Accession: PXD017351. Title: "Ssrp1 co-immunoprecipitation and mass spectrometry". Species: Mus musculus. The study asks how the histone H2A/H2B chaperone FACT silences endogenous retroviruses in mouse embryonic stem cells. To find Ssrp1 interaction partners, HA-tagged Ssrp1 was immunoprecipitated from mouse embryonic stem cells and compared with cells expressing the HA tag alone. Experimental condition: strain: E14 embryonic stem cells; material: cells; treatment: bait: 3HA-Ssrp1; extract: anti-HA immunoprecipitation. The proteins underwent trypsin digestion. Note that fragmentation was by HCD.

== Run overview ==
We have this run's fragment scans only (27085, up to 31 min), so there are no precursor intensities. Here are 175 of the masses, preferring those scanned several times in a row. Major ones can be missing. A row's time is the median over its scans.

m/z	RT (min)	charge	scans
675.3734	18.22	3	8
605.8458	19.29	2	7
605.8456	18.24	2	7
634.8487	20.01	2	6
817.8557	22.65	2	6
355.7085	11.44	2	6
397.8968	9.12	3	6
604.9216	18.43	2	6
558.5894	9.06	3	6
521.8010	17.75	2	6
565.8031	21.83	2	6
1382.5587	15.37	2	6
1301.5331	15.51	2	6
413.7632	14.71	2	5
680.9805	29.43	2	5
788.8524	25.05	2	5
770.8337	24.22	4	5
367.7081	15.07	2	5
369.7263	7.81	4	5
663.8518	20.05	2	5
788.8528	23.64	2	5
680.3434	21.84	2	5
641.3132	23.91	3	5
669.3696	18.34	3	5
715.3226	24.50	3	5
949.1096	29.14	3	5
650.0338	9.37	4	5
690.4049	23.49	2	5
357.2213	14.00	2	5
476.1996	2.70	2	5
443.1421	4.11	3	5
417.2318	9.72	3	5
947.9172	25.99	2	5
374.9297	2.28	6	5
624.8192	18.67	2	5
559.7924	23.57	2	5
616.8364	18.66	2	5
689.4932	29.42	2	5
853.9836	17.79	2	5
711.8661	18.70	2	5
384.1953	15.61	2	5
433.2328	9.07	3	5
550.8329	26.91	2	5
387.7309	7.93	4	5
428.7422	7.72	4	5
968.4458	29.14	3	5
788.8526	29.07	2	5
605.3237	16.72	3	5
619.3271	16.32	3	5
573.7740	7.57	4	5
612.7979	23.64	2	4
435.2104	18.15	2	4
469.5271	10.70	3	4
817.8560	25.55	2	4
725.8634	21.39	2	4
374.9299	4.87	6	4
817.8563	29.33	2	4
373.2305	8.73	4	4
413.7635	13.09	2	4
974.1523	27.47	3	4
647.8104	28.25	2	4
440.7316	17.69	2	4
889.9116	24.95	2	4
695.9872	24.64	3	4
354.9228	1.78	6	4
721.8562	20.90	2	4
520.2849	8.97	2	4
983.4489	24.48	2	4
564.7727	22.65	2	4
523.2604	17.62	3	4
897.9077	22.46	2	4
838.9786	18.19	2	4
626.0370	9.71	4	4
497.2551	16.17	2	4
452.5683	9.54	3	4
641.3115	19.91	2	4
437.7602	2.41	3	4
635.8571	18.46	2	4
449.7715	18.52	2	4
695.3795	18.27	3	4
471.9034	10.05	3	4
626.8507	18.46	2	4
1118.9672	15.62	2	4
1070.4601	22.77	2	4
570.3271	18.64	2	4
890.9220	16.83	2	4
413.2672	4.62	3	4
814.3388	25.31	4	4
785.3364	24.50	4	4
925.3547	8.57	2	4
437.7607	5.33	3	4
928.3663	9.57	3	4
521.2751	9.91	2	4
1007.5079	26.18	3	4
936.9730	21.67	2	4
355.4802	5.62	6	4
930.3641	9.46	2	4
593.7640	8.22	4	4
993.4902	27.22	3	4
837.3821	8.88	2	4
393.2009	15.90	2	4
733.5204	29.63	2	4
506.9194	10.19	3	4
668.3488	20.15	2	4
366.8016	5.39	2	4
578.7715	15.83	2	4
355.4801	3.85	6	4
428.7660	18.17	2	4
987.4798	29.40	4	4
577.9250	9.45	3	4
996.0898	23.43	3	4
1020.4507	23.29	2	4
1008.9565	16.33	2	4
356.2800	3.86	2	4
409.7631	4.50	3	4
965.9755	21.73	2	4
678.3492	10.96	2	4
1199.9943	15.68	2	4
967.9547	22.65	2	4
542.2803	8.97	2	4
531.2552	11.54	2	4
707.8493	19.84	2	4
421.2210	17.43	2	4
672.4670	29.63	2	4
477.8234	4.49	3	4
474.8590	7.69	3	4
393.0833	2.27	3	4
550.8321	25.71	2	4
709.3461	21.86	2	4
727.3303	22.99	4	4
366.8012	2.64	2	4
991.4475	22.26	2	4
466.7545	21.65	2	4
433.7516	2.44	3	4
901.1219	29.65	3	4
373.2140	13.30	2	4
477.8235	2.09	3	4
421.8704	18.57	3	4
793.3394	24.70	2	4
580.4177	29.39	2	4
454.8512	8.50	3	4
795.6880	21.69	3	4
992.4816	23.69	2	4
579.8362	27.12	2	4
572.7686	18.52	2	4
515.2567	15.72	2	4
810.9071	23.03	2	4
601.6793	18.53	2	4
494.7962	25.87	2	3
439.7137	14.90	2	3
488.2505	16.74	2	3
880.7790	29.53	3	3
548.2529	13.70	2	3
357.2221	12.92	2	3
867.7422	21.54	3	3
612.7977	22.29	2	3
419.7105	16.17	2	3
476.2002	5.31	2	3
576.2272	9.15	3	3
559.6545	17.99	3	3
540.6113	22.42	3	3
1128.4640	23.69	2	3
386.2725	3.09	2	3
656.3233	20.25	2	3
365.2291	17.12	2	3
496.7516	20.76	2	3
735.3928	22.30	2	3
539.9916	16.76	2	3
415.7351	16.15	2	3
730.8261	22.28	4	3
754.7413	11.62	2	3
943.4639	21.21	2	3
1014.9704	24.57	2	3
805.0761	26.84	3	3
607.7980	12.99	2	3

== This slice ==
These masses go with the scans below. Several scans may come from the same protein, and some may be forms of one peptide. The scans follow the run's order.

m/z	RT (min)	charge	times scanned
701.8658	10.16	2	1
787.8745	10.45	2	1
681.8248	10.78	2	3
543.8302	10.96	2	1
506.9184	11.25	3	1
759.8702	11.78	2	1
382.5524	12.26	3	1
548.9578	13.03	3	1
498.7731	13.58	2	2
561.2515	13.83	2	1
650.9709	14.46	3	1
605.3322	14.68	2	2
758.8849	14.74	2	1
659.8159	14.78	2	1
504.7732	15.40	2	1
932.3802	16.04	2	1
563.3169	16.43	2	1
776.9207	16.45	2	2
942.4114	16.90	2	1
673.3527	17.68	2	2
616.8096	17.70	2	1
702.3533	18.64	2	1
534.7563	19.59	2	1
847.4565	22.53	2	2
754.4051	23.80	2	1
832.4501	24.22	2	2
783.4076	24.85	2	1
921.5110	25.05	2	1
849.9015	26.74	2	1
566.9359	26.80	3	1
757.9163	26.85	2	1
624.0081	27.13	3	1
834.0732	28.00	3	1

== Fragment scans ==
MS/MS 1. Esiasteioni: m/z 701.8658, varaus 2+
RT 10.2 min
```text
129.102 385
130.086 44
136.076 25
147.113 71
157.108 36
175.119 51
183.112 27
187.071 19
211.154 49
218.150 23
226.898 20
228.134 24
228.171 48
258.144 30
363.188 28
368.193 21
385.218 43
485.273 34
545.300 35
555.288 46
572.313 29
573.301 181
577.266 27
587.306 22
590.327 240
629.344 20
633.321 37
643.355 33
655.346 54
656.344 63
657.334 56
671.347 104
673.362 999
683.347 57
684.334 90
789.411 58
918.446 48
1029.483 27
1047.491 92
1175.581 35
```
Best match: GAVKEEGVNK(fo)SEK
Assignment confidence: 85%
Peak labels:
129.102 → y1-H2O
130.086 → y1-NH3
147.113 → y1
187.071 → internal-EG
228.134 → b3
228.171 → internal-VK
258.144 → y2-H2O
363.188 → y3
485.273 → b5
555.288 → b11-H2O^2
633.321 → y5
671.347 → b7
673.362 → y12^2
789.411 → y7
918.446 → y8
1029.483 → y9-H2O
1047.491 → y9
1175.581 → y10

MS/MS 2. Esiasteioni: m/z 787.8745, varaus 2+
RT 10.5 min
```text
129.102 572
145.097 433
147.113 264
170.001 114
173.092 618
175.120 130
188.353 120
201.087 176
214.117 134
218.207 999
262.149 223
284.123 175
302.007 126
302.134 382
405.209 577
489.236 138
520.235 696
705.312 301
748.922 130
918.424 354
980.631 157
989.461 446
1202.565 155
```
Best match: TAEAGGVAGK(fo)GQDGSGGK
Assignment confidence: 85%
Peak labels:
129.102 → y1-H2O
145.097 → a2
147.113 → y1
173.092 → b2
201.087 → internal-AE
214.117 → internal-GK(fo)
284.123 → b3-H2O
302.134 → b3
405.209 → y5
520.235 → y6
705.312 → y8
918.424 → y10
989.461 → y11
1202.565 → y14

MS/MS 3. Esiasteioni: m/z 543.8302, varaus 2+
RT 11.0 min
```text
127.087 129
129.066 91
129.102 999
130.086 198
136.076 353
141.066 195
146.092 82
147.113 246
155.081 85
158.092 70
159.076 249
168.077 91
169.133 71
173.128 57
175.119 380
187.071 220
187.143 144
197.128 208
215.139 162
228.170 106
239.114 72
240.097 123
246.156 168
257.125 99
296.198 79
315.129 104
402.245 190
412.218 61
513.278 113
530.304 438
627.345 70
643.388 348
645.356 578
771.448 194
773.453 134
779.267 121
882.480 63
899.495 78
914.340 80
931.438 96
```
Best match: LTVKPGTK(fo)SK
Assignment confidence: 35%
Peak labels:
129.102 → y1-H2O
130.086 → y1-NH3
147.113 → y1
187.143 → a2
197.128 → b2-H2O
215.139 → b2
296.198 → b3-H2O
412.218 → internal-PGTK(fo)
530.304 → y5-H2O
627.345 → y6-H2O
645.356 → y6
773.453 → y7

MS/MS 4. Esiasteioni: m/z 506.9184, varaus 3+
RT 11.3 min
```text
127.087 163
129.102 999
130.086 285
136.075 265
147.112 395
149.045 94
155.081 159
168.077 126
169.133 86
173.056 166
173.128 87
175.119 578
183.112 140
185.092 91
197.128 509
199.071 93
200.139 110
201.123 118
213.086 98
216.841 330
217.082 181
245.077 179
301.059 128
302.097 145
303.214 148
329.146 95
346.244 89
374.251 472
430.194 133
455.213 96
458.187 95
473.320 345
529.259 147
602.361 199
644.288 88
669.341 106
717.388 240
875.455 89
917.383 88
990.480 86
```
Best match: KGDEVDGTDEVAK(fo)K
Assignment confidence: 30%
Peak labels:
129.102 → y1-H2O
130.086 → y1-NH3
147.112 → y1
302.097 → internal-GDE
430.194 → b4
529.259 → b5
602.361 → y5
644.288 → b6
717.388 → y6
875.455 → y8
917.383 → b9
990.480 → y9

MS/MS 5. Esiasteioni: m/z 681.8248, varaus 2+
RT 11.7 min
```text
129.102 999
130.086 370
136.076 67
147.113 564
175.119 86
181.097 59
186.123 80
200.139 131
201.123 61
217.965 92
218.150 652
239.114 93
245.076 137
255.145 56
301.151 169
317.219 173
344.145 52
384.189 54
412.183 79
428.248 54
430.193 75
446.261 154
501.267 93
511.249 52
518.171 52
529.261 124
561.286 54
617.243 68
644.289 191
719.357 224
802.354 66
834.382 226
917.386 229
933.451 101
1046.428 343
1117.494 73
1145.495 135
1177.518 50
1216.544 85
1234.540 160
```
Best match: KGDEVDGTDEVAK
Assignment confidence: 99%
Peak labels:
129.102 → y1-H2O
130.086 → y1-NH3
147.113 → y1
186.123 → b2
200.139 → y2-H2O
201.123 → y2-NH3
218.150 → y2
245.076 → internal-DE
301.151 → b3
317.219 → y3
344.145 → internal-DEV
412.183 → b4-H2O
428.248 → y4-H2O
430.193 → b4
446.261 → y4
501.267 → a5
511.249 → b5-H2O
529.261 → b5
561.286 → y5
644.289 → b6
719.357 → y7
802.354 → b8
834.382 → y8
917.386 → b9
933.451 → y9
1046.428 → b10
1117.494 → a11
1145.495 → b11
1177.518 → y11
1216.544 → b12
1234.540 → y12

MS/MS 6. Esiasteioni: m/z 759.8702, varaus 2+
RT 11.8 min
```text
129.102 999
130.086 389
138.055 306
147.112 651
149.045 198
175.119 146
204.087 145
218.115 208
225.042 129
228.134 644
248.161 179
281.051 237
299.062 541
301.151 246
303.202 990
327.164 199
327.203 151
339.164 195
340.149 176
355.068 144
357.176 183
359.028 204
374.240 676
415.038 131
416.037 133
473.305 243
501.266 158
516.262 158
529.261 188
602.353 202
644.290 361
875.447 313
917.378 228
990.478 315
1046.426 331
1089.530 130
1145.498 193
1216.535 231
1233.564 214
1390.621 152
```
Relative to scan 5, this peptide measures about 156.09 Da heavier. Shared peaks include scan 5's b3, b5, b6, b9, b10, b11, b12 and y1. Shifted by that mass: scan 5's y2 to 374.240 (y3 here), y3 to 473.305 (y4 here), y4 to 602.353 (y5 here), y7 to 875.447 (y8 here), y8 to 990.478 (y9 here).
Best match: KGDEVDGTDEVAK(fo)K
Assignment confidence: 90%
Peak labels:
129.102 → y1-H2O
130.086 → y1-NH3
147.112 → y1
228.134 → internal-AK(fo)
301.151 → b3
303.202 → y2
327.203 → internal-VAK(fo)
374.240 → y3
473.305 → y4
501.266 → a5
529.261 → b5
602.353 → y5
644.290 → b6
875.447 → y8
917.378 → b9
990.478 → y9
1046.426 → b10
1089.530 → y10
1145.498 → b11
1216.535 → b12
1390.621 → y13

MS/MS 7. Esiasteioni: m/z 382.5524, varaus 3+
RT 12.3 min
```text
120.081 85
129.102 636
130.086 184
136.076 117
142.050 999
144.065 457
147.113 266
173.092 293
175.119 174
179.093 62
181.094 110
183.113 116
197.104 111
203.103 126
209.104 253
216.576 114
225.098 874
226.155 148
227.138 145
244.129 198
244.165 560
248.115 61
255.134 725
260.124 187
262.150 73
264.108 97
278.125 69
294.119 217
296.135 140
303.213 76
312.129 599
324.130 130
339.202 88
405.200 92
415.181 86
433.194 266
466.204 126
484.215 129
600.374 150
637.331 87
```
Best match: HASHISK(fo)LPK
Assignment confidence: 85%
Peak labels:
129.102 → y1-H2O
130.086 → y1-NH3
147.113 → y1
209.104 → b2
226.155 → y2-H2O
227.138 → y2-NH3
244.165 → y2
278.125 → b3-H2O
296.135 → b3
405.200 → a4
415.181 → b4-H2O
433.194 → b4
600.374 → y5

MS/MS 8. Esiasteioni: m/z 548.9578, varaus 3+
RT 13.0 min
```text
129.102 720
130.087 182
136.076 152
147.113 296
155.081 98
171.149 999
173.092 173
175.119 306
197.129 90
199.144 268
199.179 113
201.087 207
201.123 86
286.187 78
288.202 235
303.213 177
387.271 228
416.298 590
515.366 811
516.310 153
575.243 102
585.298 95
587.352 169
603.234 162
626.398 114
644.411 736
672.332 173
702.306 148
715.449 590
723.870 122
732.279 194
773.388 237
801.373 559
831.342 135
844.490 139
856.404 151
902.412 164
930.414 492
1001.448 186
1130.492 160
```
Best match: VVDRDSEEAEVIRK
Assignment confidence: 99%
Peak labels:
129.102 → y1-H2O
130.087 → y1-NH3
147.113 → y1
171.149 → a2
173.092 → internal-EA-CO
199.144 → b2
201.087 → internal-EA
286.187 → y2-NH3
303.213 → y2
416.298 → y3
515.366 → y4
585.298 → b5
626.398 → y5-H2O
644.411 → y5
672.332 → b6
715.449 → y6
723.870 → y12^2
773.388 → y13^2
801.373 → b7
844.490 → y7
930.414 → b8
1001.448 → b9
1130.492 → b10

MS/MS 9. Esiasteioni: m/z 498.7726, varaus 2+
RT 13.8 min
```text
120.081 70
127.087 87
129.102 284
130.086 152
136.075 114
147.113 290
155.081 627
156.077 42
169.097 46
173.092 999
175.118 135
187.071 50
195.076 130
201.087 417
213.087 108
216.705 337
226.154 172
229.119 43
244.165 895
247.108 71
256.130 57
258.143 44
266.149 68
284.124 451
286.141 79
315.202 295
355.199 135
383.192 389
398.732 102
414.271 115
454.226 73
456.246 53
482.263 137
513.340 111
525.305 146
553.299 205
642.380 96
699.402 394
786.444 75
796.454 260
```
Best match: AEPGEVVAPK
Assignment confidence: 99%
Peak labels:
127.087 → internal-PG-CO
129.102 → y1-H2O
130.086 → y1-NH3
147.113 → y1
155.081 → internal-PG
169.097 → internal-AP
173.092 → a2
187.071 → internal-GE
201.087 → b2
226.154 → y2-H2O
229.119 → internal-EV
244.165 → y2
284.124 → internal-EPG
286.141 → internal-GEV
315.202 → y3
383.192 → internal-PGEV
398.732 → y8^2
414.271 → y4
482.263 → internal-PGEVV
513.340 → y5
553.299 → internal-PGEVVA
642.380 → y6
699.402 → y7
796.454 → y8

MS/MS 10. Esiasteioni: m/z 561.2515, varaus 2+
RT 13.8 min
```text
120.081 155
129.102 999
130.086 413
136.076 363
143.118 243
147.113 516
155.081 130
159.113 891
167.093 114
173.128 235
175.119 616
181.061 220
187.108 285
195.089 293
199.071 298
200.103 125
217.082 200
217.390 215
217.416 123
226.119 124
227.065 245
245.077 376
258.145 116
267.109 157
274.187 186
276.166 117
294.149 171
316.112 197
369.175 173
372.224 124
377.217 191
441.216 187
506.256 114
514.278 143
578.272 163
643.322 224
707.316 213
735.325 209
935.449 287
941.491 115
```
Best match: EDAVEHFM(ox)K
Assignment confidence: 99%
Peak labels:
120.081 → immonium F
129.102 → y1-H2O
130.086 → y1-NH3
147.113 → y1
217.082 → a2
227.065 → b2-H2O
245.077 → b2
294.149 → y2
316.112 → b3
377.217 → y3-CH4SO
441.216 → y3
514.278 → y4-CH4SO
578.272 → y4
643.322 → y5-CH4SO
707.316 → y5

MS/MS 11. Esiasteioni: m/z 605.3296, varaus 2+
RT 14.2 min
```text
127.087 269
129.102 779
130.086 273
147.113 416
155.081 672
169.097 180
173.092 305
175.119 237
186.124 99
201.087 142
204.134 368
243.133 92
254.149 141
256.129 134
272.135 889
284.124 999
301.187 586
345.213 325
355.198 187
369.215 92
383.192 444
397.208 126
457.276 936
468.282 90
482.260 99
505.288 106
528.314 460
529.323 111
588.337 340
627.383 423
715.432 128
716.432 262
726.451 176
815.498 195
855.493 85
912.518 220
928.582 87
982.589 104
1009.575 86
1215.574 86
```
Against scan 9, the neutral mass is about 213.11 Da heavier. Shared peaks include that scan's b2 and y1. Moved by the same mass: that scan's y2 to 457.276 (y4 here), y3 to 528.314 (y5 here), y4 to 627.383 (y6 here), y5 to 726.451 (y7 here), y6 to 855.493 (y8 here).
Best match: AEPGEVVAPK(fo)GK
Assignment confidence: 85%
Peak labels:
129.102 → y1-H2O
130.086 → y1-NH3
147.113 → y1
173.092 → a2
186.124 → y2-H2O
201.087 → b2
204.134 → y2
284.124 → internal-EPG
383.192 → internal-PGEV
457.276 → y4
482.260 → internal-PGEVV
505.288 → y10^2
528.314 → y5
627.383 → y6
726.451 → y7
855.493 → y8
912.518 → y9
1009.575 → y10

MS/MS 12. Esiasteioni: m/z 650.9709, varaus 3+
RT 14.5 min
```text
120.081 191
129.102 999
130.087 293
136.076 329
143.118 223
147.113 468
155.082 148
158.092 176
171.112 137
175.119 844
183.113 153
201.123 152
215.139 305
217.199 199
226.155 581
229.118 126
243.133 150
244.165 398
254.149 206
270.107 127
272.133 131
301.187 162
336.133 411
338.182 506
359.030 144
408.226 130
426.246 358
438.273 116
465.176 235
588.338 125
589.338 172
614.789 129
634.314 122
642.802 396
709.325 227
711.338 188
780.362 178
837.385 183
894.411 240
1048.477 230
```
Best match: LEQM(ox)PSKEDAVEHFM(ox)K
Assignment confidence: 55%
Peak labels:
120.081 → immonium F
129.102 → y1-H2O
130.087 → y1-NH3
147.113 → y1
215.139 → a2
243.133 → b2

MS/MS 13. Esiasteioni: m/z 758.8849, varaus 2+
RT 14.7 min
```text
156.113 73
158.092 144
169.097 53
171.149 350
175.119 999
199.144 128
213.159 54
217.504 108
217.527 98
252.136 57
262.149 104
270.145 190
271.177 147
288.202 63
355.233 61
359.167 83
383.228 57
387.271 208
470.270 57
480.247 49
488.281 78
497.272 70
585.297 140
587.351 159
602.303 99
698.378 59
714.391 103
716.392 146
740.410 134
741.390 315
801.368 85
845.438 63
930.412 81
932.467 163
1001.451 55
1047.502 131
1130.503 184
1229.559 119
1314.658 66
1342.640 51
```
Compared with scan 8, this peptide measures about 128.10 Da lighter. Recurring here: that scan's b2, b5, b7, b8, b9 and b10. Shifted by that mass: that scan's y2 to 175.119 (y1 here), y3 to 288.202 (y2 here), y4 to 387.271 (y3 here), y6 to 587.351 (y5 here), y7 to 716.392 (y6 here).
Best match: VVDRDSEEAEVIR
Assignment confidence: 99%
Peak labels:
158.092 → y1-NH3
171.149 → a2
175.119 → y1
199.144 → b2
213.159 → internal-VI
271.177 → y2-NH3
288.202 → y2
359.167 → internal-RDS
387.271 → y3
470.270 → b4
585.297 → b5
587.351 → y5
602.303 → y10^2
698.378 → y6-H2O
716.392 → y6
801.368 → b7
845.438 → y7
930.412 → b8
932.467 → y8
1001.451 → b9
1047.502 → y9
1130.503 → b10
1229.559 → b11
1314.658 → a12
1342.640 → b12

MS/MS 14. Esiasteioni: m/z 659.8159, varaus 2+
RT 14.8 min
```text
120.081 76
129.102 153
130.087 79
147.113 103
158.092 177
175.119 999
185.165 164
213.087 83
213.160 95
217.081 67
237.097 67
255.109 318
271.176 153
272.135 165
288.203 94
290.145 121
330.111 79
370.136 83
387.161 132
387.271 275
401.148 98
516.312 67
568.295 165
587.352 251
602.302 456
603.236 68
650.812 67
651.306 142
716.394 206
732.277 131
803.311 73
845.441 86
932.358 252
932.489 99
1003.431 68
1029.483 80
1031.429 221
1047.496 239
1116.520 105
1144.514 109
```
Relative to scan 13, this peptide measures about 198.14 Da lighter. Shared peaks include scan 13's y1, y2, y3, y5, y6, y7, y9 and y10^2. Shifted by that mass: that scan's b4 to 272.135 (b2 here), b5 to 387.161 (b3 here), b7 to 603.236 (b5 here), b8 to 732.277 (b6 here), b9 to 803.311 (b7 here).
Best match: DRDSEEAEVIR
Assignment confidence: 99%
Peak labels:
158.092 → y1-NH3
175.119 → y1
185.165 → internal-VI-CO
213.160 → internal-VI
217.081 → internal-SE
255.109 → b2-NH3
271.176 → y2-NH3
272.135 → b2
288.203 → y2
370.136 → b3-NH3
387.161 → b3
387.271 → y3
516.312 → y4
587.352 → y5
602.302 → y10^2
603.236 → b5
650.812 → parent-H2O^2
651.306 → parent-NH3^2
716.394 → y6
732.277 → b6
803.311 → b7
845.441 → y7
932.358 → b8
1003.431 → a9
1029.483 → y9-H2O
1031.429 → b9
1047.496 → y9
1116.520 → a10
1144.514 → b10

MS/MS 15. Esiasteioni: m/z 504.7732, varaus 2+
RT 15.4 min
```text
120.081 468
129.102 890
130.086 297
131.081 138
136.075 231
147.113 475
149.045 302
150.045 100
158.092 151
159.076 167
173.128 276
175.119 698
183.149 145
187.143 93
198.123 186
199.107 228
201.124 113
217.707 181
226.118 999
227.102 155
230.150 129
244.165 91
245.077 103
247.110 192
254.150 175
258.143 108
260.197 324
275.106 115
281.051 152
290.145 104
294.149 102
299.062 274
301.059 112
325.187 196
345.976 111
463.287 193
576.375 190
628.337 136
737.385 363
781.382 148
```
Best match: ASLC[+58.0055]ISTKK
Assignment confidence: 90%
Peak labels:
129.102 → y1-H2O
130.086 → y1-NH3
131.081 → a2
147.113 → y1
159.076 → b2
244.165 → a3
254.150 → b3-H2O
463.287 → y4
576.375 → y5
737.385 → y6

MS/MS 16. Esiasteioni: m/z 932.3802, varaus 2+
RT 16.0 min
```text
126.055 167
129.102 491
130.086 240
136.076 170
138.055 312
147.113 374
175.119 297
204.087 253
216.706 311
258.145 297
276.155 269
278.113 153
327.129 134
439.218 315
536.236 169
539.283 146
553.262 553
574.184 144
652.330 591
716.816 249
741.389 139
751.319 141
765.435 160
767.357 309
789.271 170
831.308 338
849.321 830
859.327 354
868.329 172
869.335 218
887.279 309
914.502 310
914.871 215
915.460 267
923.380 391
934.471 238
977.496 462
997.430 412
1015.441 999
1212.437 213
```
Best match: GGSDDSSKDPIDVNYEK + a calcium ion in place of two protons (+37.947 Da) (site open)
Assignment confidence: 90%
Peak labels:
129.102 → y1-H2O
130.086 → y1-NH3
136.076 → immonium Y
147.113 → y1
258.145 → y2-H2O
276.155 → y2
278.113 → internal-NY
439.218 → y3
536.236 → y4-NH3
539.283 → internal-PIDVN
553.262 → y4
652.330 → y5
716.816 → y12^2
767.357 → y6
859.327 → b16^2
923.380 → parent-H2O^2
977.496 → y8
1212.437 → b12

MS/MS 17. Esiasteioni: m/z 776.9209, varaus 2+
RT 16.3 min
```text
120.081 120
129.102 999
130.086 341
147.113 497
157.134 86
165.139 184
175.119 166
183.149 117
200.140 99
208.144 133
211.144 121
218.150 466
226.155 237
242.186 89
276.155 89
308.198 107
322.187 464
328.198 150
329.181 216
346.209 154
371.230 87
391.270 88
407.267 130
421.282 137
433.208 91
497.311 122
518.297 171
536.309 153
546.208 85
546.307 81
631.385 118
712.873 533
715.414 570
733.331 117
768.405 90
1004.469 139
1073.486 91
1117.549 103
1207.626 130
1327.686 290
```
Best match: no reliable match

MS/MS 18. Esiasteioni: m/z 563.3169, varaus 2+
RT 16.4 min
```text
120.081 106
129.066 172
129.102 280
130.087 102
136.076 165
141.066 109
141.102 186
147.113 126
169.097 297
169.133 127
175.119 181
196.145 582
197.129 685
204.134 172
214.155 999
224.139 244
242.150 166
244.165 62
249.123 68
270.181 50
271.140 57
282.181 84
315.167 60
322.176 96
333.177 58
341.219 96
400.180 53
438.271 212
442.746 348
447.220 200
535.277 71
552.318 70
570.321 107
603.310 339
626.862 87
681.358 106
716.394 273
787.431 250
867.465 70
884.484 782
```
Best match: QLPAIK(fo)NEGK
Assignment confidence: 90%
Peak labels:
129.102 → y1-H2O
130.087 → y1-NH3
141.102 → internal-PA-CO
147.113 → y1
169.097 → internal-PA
204.134 → y2
214.155 → a2
224.139 → b2-H2O
242.150 → b2
270.181 → internal-IK(fo)
271.140 → internal-K(fo)N
282.181 → internal-LPA
315.167 → y3-H2O
322.176 → b3-NH3
333.177 → y3
341.219 → internal-AIK(fo)
400.180 → internal-K(fo)NE
438.271 → internal-PAIK(fo)
442.746 → y8^2
447.220 → y4
552.318 → internal-PAIK(fo)N
603.310 → y5
681.358 → internal-PAIK(fo)NE
716.394 → y6
787.431 → y7
867.465 → y8-NH3
884.484 → y8

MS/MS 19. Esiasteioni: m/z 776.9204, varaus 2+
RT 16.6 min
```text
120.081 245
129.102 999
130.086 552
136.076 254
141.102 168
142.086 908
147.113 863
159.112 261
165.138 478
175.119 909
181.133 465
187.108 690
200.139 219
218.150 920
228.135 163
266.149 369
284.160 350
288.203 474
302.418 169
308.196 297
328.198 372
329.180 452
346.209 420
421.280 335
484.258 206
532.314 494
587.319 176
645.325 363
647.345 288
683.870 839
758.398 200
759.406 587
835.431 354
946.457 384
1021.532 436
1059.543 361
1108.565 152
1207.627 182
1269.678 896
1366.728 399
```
Best match: K(cm)PPLLNNADSVQAK
Assignment confidence: 75%
Peak labels:
129.102 → y1-H2O
130.086 → y1-NH3
147.113 → y1
159.112 → a1
187.108 → internal-SV
200.139 → y2-H2O
218.150 → y2
228.135 → internal-LN
266.149 → b2-H2O
284.160 → b2
308.196 → internal-PPL
328.198 → y3-H2O
329.180 → y3-NH3
346.209 → y3
421.280 → internal-PPLL
532.314 → y5
683.870 → y13^2
946.457 → y9
1021.532 → b9
1059.543 → y10
1108.565 → b10
1207.627 → b11
1269.678 → y12
1366.728 → y13

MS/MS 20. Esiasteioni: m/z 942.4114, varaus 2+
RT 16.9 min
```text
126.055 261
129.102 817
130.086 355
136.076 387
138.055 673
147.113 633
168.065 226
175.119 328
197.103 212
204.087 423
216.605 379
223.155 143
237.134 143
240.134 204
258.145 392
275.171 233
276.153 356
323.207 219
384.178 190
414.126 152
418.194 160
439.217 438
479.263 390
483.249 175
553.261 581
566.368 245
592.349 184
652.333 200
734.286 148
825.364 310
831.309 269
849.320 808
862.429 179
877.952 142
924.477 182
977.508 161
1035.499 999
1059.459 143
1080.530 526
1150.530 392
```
Best match: unassigned

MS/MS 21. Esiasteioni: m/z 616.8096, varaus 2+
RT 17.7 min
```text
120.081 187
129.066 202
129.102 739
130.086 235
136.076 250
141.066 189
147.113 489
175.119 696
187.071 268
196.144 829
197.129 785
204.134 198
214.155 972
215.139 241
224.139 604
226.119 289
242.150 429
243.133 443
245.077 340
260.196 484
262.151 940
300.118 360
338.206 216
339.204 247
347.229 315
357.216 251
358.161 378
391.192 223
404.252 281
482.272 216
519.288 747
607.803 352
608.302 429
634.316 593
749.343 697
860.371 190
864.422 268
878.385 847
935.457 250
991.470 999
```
Best match: QLLEDDKESR
Assignment confidence: 99%
Peak labels:
175.119 → y1
214.155 → a2
215.139 → internal-LE-CO
224.139 → b2-H2O
242.150 → b2
243.133 → internal-LE
245.077 → internal-ED
262.151 → y2
338.206 → b3-NH3
358.161 → internal-LED
391.192 → y3
519.288 → y4
607.803 → parent-H2O^2
608.302 → parent-NH3^2
634.316 → y5
749.343 → y6
860.371 → y7-H2O
878.385 → y7
991.470 → y8

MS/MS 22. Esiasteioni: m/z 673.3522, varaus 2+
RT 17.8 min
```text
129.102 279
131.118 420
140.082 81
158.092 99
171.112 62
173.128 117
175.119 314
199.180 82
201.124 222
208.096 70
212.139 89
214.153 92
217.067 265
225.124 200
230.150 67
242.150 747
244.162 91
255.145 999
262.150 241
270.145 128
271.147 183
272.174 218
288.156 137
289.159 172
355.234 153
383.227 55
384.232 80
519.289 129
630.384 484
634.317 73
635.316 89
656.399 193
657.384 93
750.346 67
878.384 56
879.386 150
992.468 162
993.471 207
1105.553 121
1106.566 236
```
Relative to scan 21, this peptide measures about 113.09 Da heavier. The peaks in common include that scan's y1, y2, y4, y5 and y7. Shifted by that mass: that scan's b2 to 355.234 (b3 here).
Best match: LQLLEDDKESR
Assignment confidence: 99%
Peak labels:
158.092 → y1-NH3
175.119 → y1
214.153 → a2
225.124 → b2-NH3
242.150 → b2
262.150 → y2
355.234 → b3
519.289 → y4
634.317 → y5
878.384 → y7

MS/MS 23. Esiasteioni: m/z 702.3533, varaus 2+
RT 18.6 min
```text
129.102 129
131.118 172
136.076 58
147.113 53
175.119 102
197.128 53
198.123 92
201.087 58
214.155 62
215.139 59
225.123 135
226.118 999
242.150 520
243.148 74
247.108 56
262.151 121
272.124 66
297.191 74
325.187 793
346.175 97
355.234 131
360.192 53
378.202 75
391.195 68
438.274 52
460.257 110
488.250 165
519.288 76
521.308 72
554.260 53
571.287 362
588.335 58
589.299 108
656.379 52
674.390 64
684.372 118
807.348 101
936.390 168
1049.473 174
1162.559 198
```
Best match: LQLLEDDK(cm)ESR
Assignment confidence: 35%
Peak labels:
175.119 → y1
214.155 → a2
225.123 → b2-NH3
242.150 → b2
262.151 → y2
355.234 → b3
391.195 → y3
807.348 → y6
936.390 → y7
1049.473 → y8
1162.559 → y9

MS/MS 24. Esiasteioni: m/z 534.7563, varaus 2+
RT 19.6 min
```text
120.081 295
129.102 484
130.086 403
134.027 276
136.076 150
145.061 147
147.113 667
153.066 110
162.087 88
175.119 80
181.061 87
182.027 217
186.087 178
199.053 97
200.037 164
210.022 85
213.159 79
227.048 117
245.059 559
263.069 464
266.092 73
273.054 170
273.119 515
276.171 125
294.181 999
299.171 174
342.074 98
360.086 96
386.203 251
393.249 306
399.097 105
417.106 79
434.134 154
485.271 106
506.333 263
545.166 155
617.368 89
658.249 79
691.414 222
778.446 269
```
Best match: EC[+58.0055]SGQLVFK
Assignment confidence: 90%
Peak labels:
120.081 → immonium F
129.102 → y1-H2O
130.086 → y1-NH3
145.061 → internal-SG
147.113 → y1
186.087 → internal-GQ
213.159 → internal-LV
263.069 → a2
273.054 → b2-H2O
273.119 → internal-SGQ
276.171 → y2-H2O
294.181 → y2
299.171 → internal-GQL
360.086 → b3-H2O
386.203 → internal-SGQL
393.249 → y3
417.106 → b4-H2O
434.134 → internal-C[+58.0055]SGQ
506.333 → y4
545.166 → b5-H2O
617.368 → y5-NH3
658.249 → b6-H2O
691.414 → y6
778.446 → y7

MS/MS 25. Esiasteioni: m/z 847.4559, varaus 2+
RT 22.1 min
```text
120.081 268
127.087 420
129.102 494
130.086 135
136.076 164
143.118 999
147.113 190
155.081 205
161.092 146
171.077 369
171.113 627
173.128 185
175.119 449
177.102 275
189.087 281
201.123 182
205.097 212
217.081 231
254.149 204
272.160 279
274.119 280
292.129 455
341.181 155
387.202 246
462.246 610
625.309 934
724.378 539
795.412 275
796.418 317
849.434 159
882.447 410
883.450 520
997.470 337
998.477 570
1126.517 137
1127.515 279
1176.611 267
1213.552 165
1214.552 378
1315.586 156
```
Best match: GFSLLSAEDK(cm)EALKK
Assignment confidence: 20%
Competing matches: GFSLLSAEDKEALK(cm)K (15%)
Peak labels for the first candidate:
120.081 → immonium F
129.102 → y1-H2O
130.086 → y1-NH3
147.113 → y1
177.102 → a2
205.097 → b2
274.119 → b3-H2O
292.129 → b3
387.202 → b4-H2O
1176.611 → y10

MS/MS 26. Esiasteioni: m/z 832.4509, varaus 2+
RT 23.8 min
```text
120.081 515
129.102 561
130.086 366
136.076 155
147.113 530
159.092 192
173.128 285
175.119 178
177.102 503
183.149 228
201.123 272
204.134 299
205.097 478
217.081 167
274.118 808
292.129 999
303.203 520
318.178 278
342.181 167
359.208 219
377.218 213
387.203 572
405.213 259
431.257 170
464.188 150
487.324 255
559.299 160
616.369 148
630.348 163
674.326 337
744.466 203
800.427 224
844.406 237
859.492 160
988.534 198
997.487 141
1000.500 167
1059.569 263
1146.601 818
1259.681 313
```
Best match: GFSLLSAEDKEALK(fo)K
Assignment confidence: 90%
Peak labels:
120.081 → immonium F
129.102 → y1-H2O
130.086 → y1-NH3
147.113 → y1
173.128 → internal-SL-CO
177.102 → a2
201.123 → internal-SL
205.097 → b2
274.118 → b3-H2O
292.129 → b3
303.203 → y2
377.218 → a4
387.203 → b4-H2O
405.213 → b4
487.324 → y4
616.369 → y5
630.348 → y11^2
744.466 → y6
859.492 → y7
988.534 → y8
1059.569 → y9
1146.601 → y10
1259.681 → y11

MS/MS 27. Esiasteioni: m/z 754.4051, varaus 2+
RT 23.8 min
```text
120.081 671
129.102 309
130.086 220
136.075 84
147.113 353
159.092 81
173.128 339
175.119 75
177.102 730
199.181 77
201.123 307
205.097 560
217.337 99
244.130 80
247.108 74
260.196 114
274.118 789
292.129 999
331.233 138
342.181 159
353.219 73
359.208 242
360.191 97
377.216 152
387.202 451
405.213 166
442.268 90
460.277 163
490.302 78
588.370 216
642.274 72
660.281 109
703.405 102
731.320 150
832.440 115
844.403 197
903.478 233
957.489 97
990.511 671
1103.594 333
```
Relative to scan 26, the neutral mass is about 156.09 Da lighter. Recurring here: scan 26's b2, b3, b4 and y1. Shifted by that mass: that scan's y4 to 331.233 (y3 here), y5 to 460.277 (y4 here), y6 to 588.370 (y5 here), y7 to 703.405 (y6 here), y8 to 832.440 (y7 here).
Best match: GFSLLSAEDKEALK
Assignment confidence: 99%
Peak labels:
120.081 → immonium F
129.102 → y1-H2O
130.086 → y1-NH3
147.113 → y1
173.128 → internal-SL-CO
177.102 → a2
201.123 → internal-SL
205.097 → b2
244.130 → internal-DK
260.196 → y2
274.118 → b3-H2O
292.129 → b3
331.233 → y3
377.216 → a4
387.202 → b4-H2O
405.213 → b4
442.268 → y4-H2O
460.277 → y4
588.370 → y5
703.405 → y6
832.440 → y7
903.478 → y8
990.511 → y9
1103.594 → y10

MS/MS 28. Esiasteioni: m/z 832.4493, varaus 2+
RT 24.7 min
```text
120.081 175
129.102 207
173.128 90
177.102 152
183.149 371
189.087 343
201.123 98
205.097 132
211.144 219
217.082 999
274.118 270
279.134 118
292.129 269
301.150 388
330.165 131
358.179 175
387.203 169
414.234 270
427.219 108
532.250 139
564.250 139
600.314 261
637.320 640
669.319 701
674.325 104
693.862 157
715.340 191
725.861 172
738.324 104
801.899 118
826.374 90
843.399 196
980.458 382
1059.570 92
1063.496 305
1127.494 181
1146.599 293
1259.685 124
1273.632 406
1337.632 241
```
Best match: GFSLLSAEDKEALK(fo)K
Assignment confidence: 20%
Competing matches: GFSLLSAEDK(fo)EALKK (15%)
Peak labels for the first candidate:
120.081 → immonium F
129.102 → y1-H2O
177.102 → a2
205.097 → b2
274.118 → b3-H2O
292.129 → b3
387.203 → b4-H2O
1059.570 → y9
1146.599 → y10
1259.685 → y11

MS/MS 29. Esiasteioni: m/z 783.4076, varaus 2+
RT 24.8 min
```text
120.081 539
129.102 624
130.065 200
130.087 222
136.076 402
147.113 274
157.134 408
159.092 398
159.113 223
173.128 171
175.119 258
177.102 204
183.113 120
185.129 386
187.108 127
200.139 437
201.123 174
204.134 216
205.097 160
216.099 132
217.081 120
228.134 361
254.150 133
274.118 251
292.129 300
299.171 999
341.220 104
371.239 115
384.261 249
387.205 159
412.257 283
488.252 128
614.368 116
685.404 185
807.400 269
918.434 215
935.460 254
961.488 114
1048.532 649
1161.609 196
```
Best match: GFSLLSAEDK(cm)EALK
Assignment confidence: 35%
Peak labels:
120.081 → immonium F
129.102 → y1-H2O
130.087 → y1-NH3
147.113 → y1
177.102 → a2
205.097 → b2
274.118 → b3-H2O
292.129 → b3
387.205 → b4-H2O
961.488 → y8
1048.532 → y9
1161.609 → y10

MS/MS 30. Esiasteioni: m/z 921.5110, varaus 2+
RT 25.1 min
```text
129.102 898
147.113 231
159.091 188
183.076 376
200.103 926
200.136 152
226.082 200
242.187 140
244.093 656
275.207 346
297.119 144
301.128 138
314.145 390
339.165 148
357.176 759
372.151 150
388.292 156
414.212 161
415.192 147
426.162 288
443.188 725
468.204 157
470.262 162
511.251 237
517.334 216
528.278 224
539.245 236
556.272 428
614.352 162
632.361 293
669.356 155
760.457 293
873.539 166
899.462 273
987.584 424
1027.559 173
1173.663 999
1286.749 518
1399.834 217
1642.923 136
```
Best match: AQNELIWNIKDELKK
Assignment confidence: 99%
Peak labels:
129.102 → y1-H2O
147.113 → y1
159.091 → immonium W
183.076 → b2-NH3
200.103 → b2
226.082 → internal-NE-H2O
242.187 → internal-IK
244.093 → internal-NE
275.207 → y2
297.119 → b3-NH3
301.128 → internal-WN
314.145 → b3
339.165 → internal-NEL-H2O
357.176 → internal-NEL
372.151 → internal-QNE
388.292 → y3
414.212 → internal-IWN
415.192 → a4
426.162 → b4-NH3
443.188 → b4
470.262 → internal-NELI
517.334 → y4
528.278 → a5
539.245 → b5-NH3
556.272 → b5
614.352 → y5-H2O
632.361 → y5
669.356 → b6
760.457 → y6
873.539 → y7
987.584 → y8
1173.663 → y9
1286.749 → y10
1399.834 → y11
1642.923 → y13

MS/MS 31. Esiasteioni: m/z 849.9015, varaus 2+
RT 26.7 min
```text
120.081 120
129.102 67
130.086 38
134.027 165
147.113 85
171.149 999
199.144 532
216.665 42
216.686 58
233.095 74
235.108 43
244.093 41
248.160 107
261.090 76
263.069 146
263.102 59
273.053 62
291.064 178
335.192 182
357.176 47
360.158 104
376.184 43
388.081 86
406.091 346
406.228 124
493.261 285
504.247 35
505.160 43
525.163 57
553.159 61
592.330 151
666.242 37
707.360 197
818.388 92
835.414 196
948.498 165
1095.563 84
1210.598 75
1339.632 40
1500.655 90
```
Best match: VVC[+58.0055]EDFLQDVSASTK
Assignment confidence: 90%
Peak labels:
120.081 → immonium F
129.102 → y1-H2O
130.086 → y1-NH3
147.113 → y1
171.149 → a2
199.144 → b2
233.095 → internal-VC[+58.0055]-CO
235.108 → internal-DF-CO
244.093 → internal-QD
248.160 → y2
261.090 → internal-VC[+58.0055]
263.069 → internal-C[+58.0055]E-CO
263.102 → internal-DF
273.053 → internal-C[+58.0055]E-H2O
291.064 → internal-C[+58.0055]E
335.192 → y3
357.176 → internal-LQD
360.158 → b3
376.184 → internal-DFL
388.081 → internal-C[+58.0055]ED-H2O
406.091 → internal-C[+58.0055]ED
406.228 → y4
493.261 → y5
504.247 → internal-DFLQ
505.160 → internal-VC[+58.0055]ED
553.159 → internal-C[+58.0055]EDF
592.330 → y6
707.360 → y7
818.388 → y8-NH3
835.414 → y8
948.498 → y9
1095.563 → y10
1210.598 → y11
1339.632 → y12
1500.655 → y13

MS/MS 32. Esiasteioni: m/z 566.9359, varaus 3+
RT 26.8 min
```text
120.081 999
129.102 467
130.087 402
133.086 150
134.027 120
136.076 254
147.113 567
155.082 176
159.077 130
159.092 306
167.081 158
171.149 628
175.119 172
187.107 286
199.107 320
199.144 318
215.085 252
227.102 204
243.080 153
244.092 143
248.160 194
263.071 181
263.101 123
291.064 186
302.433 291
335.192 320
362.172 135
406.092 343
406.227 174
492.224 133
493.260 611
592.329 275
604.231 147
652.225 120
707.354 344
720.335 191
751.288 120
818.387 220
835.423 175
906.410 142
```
Same neutral mass as scan 31, in a different charge state and at about the same time. The peaks in common include that scan's y1, y2, y3, y4, y5, y6, y7 and y8.
Best match: VVC[+58.0055]EDFLQDVSASTK
Assignment confidence: 90%
Peak labels:
120.081 → immonium F
129.102 → y1-H2O
130.087 → y1-NH3
147.113 → y1
159.077 → internal-SA
159.092 → y3-H2O^2
171.149 → a2
187.107 → internal-VS
199.144 → b2
244.092 → internal-QD
248.160 → y2
263.071 → internal-C[+58.0055]E-CO
263.101 → internal-DF
291.064 → internal-C[+58.0055]E
335.192 → y3
406.092 → internal-C[+58.0055]ED
406.227 → y4
493.260 → y5
592.329 → y6
604.231 → b5
707.354 → y7
751.288 → b6
818.387 → y8-NH3
835.423 → y8

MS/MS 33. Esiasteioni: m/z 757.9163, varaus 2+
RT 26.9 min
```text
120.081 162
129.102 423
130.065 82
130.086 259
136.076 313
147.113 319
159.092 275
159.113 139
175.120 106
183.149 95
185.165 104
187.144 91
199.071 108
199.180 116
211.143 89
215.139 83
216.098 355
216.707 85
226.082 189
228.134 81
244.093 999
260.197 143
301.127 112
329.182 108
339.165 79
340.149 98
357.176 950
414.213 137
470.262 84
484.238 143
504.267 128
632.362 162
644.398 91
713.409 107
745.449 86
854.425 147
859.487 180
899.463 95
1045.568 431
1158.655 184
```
Best match: NELIWNIKDELK
Assignment confidence: 99%
Peak labels:
129.102 → y1-H2O
130.086 → y1-NH3
147.113 → y1
159.092 → immonium W
216.098 → a2
226.082 → b2-H2O
228.134 → internal-NI
244.093 → b2
260.197 → y2
329.182 → a3
339.165 → b3-H2O
340.149 → b3-NH3
357.176 → b3
414.213 → internal-IWN
470.262 → b4
504.267 → y4
632.362 → y5
745.449 → y6
859.487 → y7
1045.568 → y8
1158.655 → y9

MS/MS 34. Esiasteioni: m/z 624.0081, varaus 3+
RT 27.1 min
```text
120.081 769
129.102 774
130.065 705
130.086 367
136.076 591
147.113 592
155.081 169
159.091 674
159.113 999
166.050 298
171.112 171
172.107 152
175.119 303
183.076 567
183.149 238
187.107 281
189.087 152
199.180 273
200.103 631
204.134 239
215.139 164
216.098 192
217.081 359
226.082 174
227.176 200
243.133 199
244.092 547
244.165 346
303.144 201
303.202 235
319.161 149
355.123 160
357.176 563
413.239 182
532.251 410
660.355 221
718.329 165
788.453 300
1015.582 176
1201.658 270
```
Against scan 30, this peptide measures about 28.00 Da heavier. Recurring here: scan 30's b2 and y1. Shifted by that mass: scan 30's y2 to 303.202, y5 to 660.355, y6 to 788.453, y8 to 1015.582, y9 to 1201.658.
Best match: AQNELIWNIKDELK(fo)K
Assignment confidence: 90%
Peak labels:
129.102 → y1-H2O
130.086 → y1-NH3
147.113 → y1
159.091 → immonium W
172.107 → a2
183.076 → b2-NH3
200.103 → b2
303.202 → y2
357.176 → internal-NEL
660.355 → y5
788.453 → y6
1015.582 → y8
1201.658 → y9

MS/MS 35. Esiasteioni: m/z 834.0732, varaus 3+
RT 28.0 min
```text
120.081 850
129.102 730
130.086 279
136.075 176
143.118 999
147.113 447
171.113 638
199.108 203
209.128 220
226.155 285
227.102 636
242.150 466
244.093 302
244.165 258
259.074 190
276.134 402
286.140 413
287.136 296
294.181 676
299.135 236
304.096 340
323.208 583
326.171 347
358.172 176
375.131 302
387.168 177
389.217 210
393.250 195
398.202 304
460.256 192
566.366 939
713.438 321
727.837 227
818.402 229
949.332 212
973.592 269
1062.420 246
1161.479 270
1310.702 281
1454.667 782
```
Compared with scan 24, the neutral mass is about 1431.70 Da heavier. The peaks in common include that scan's y1, y2 and y3.
Best match: VADGMAFGALLPC[+58.0055]KEC[+58.0055]SGQLVFK
Assignment confidence: 90%
Peak labels:
120.081 → immonium F
129.102 → y1-H2O
130.086 → y1-NH3
143.118 → a2
147.113 → y1
171.113 → b2
242.150 → internal-GAL
244.093 → internal-ADG
276.134 → internal-AFG
286.140 → b3
294.181 → y2
304.096 → internal-DGM
375.131 → internal-ADGM
387.168 → internal-PC[+58.0055]K
389.217 → internal-FGAL
393.250 → y3
727.837 → y12^2
1454.667 → y12

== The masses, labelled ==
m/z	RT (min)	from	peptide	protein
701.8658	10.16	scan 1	GAVKEEGVNK(fo)SEK	a variant or close relative of Parp1
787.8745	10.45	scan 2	TAEAGGVAGK(fo)GQDGSGGK	Parp1
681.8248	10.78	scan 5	KGDEVDGTDEVAK	Parp1
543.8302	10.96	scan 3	LTVKPGTK(fo)SK (only a guess)	Parp1, if the peptide is right
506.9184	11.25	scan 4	KGDEVDGTDEVAK(fo)K (only a guess)	Parp1, if the peptide is right
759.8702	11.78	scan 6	KGDEVDGTDEVAK(fo)K	Parp1
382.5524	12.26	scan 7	HASHISK(fo)LPK	Parp1
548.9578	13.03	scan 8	VVDRDSEEAEVIRK	Parp1
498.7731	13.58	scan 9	AEPGEVVAPK	a variant or close relative of Parp1
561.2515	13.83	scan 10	EDAVEHFM(ox)K	a variant or close relative of Parp1
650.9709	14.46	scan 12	LEQM(ox)PSKEDAVEHFM(ox)K (uncertain)	a variant or close relative of Parp1, if the peptide is right
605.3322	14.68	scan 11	AEPGEVVAPK(fo)GK	a variant or close relative of Parp1
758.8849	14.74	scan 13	VVDRDSEEAEVIR	Parp1
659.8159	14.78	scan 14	DRDSEEAEVIR	Parp1
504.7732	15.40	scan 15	ASLC[+58.0055]ISTKK	a variant or close relative of Parp1
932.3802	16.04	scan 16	GGSDDSSKDPIDVNYEK plus a calcium ion in place of two protons (+37.947 Da), site not determined	Parp1
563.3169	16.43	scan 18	QLPAIK(fo)NEGK	Parp1
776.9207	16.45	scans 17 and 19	K(cm)PPLLNNADSVQAK (uncertain)	Parp1, if the peptide is right
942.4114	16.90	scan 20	unknown	-
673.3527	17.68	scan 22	LQLLEDDKESR	Parp1
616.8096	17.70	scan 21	QLLEDDKESR	Parp1
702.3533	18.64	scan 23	LQLLEDDK(cm)ESR (only a guess)	Parp1, if the peptide is right
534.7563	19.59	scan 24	EC[+58.0055]SGQLVFK	Parp1
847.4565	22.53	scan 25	GFSLLSAEDK(cm)EALKK (only a guess)	Parp1, if the peptide is right
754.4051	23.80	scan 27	GFSLLSAEDKEALK	Parp1
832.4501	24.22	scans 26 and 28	GFSLLSAEDKEALK(fo)K	Parp1
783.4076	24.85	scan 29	GFSLLSAEDK(cm)EALK (only a guess)	Parp1, if the peptide is right
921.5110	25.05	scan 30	AQNELIWNIKDELKK	Parp1
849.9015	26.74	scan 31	VVC[+58.0055]EDFLQDVSASTK	a variant or close relative of Parp1
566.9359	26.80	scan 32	VVC[+58.0055]EDFLQDVSASTK	a variant or close relative of Parp1
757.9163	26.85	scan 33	NELIWNIKDELK	Parp1
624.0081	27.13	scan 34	AQNELIWNIKDELK(fo)K	Parp1
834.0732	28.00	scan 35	VADGMAFGALLPC[+58.0055]KEC[+58.0055]SGQLVFK	Parp1

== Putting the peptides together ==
- Scans 1, 2, 5, 6, 7, 8, 9, 10, 11, 13, 14, 15, 16, 18, 21, 22, 24, 26, 27, 30, 31, 32, 33, 34 and 35: 23 peptides of Poly [ADP-ribose] polymerase 1 (Parp1, P11103) or of its close relatives. Scans 3, 4, 12, 19, 23, 25, 28 and 29 may belong here too.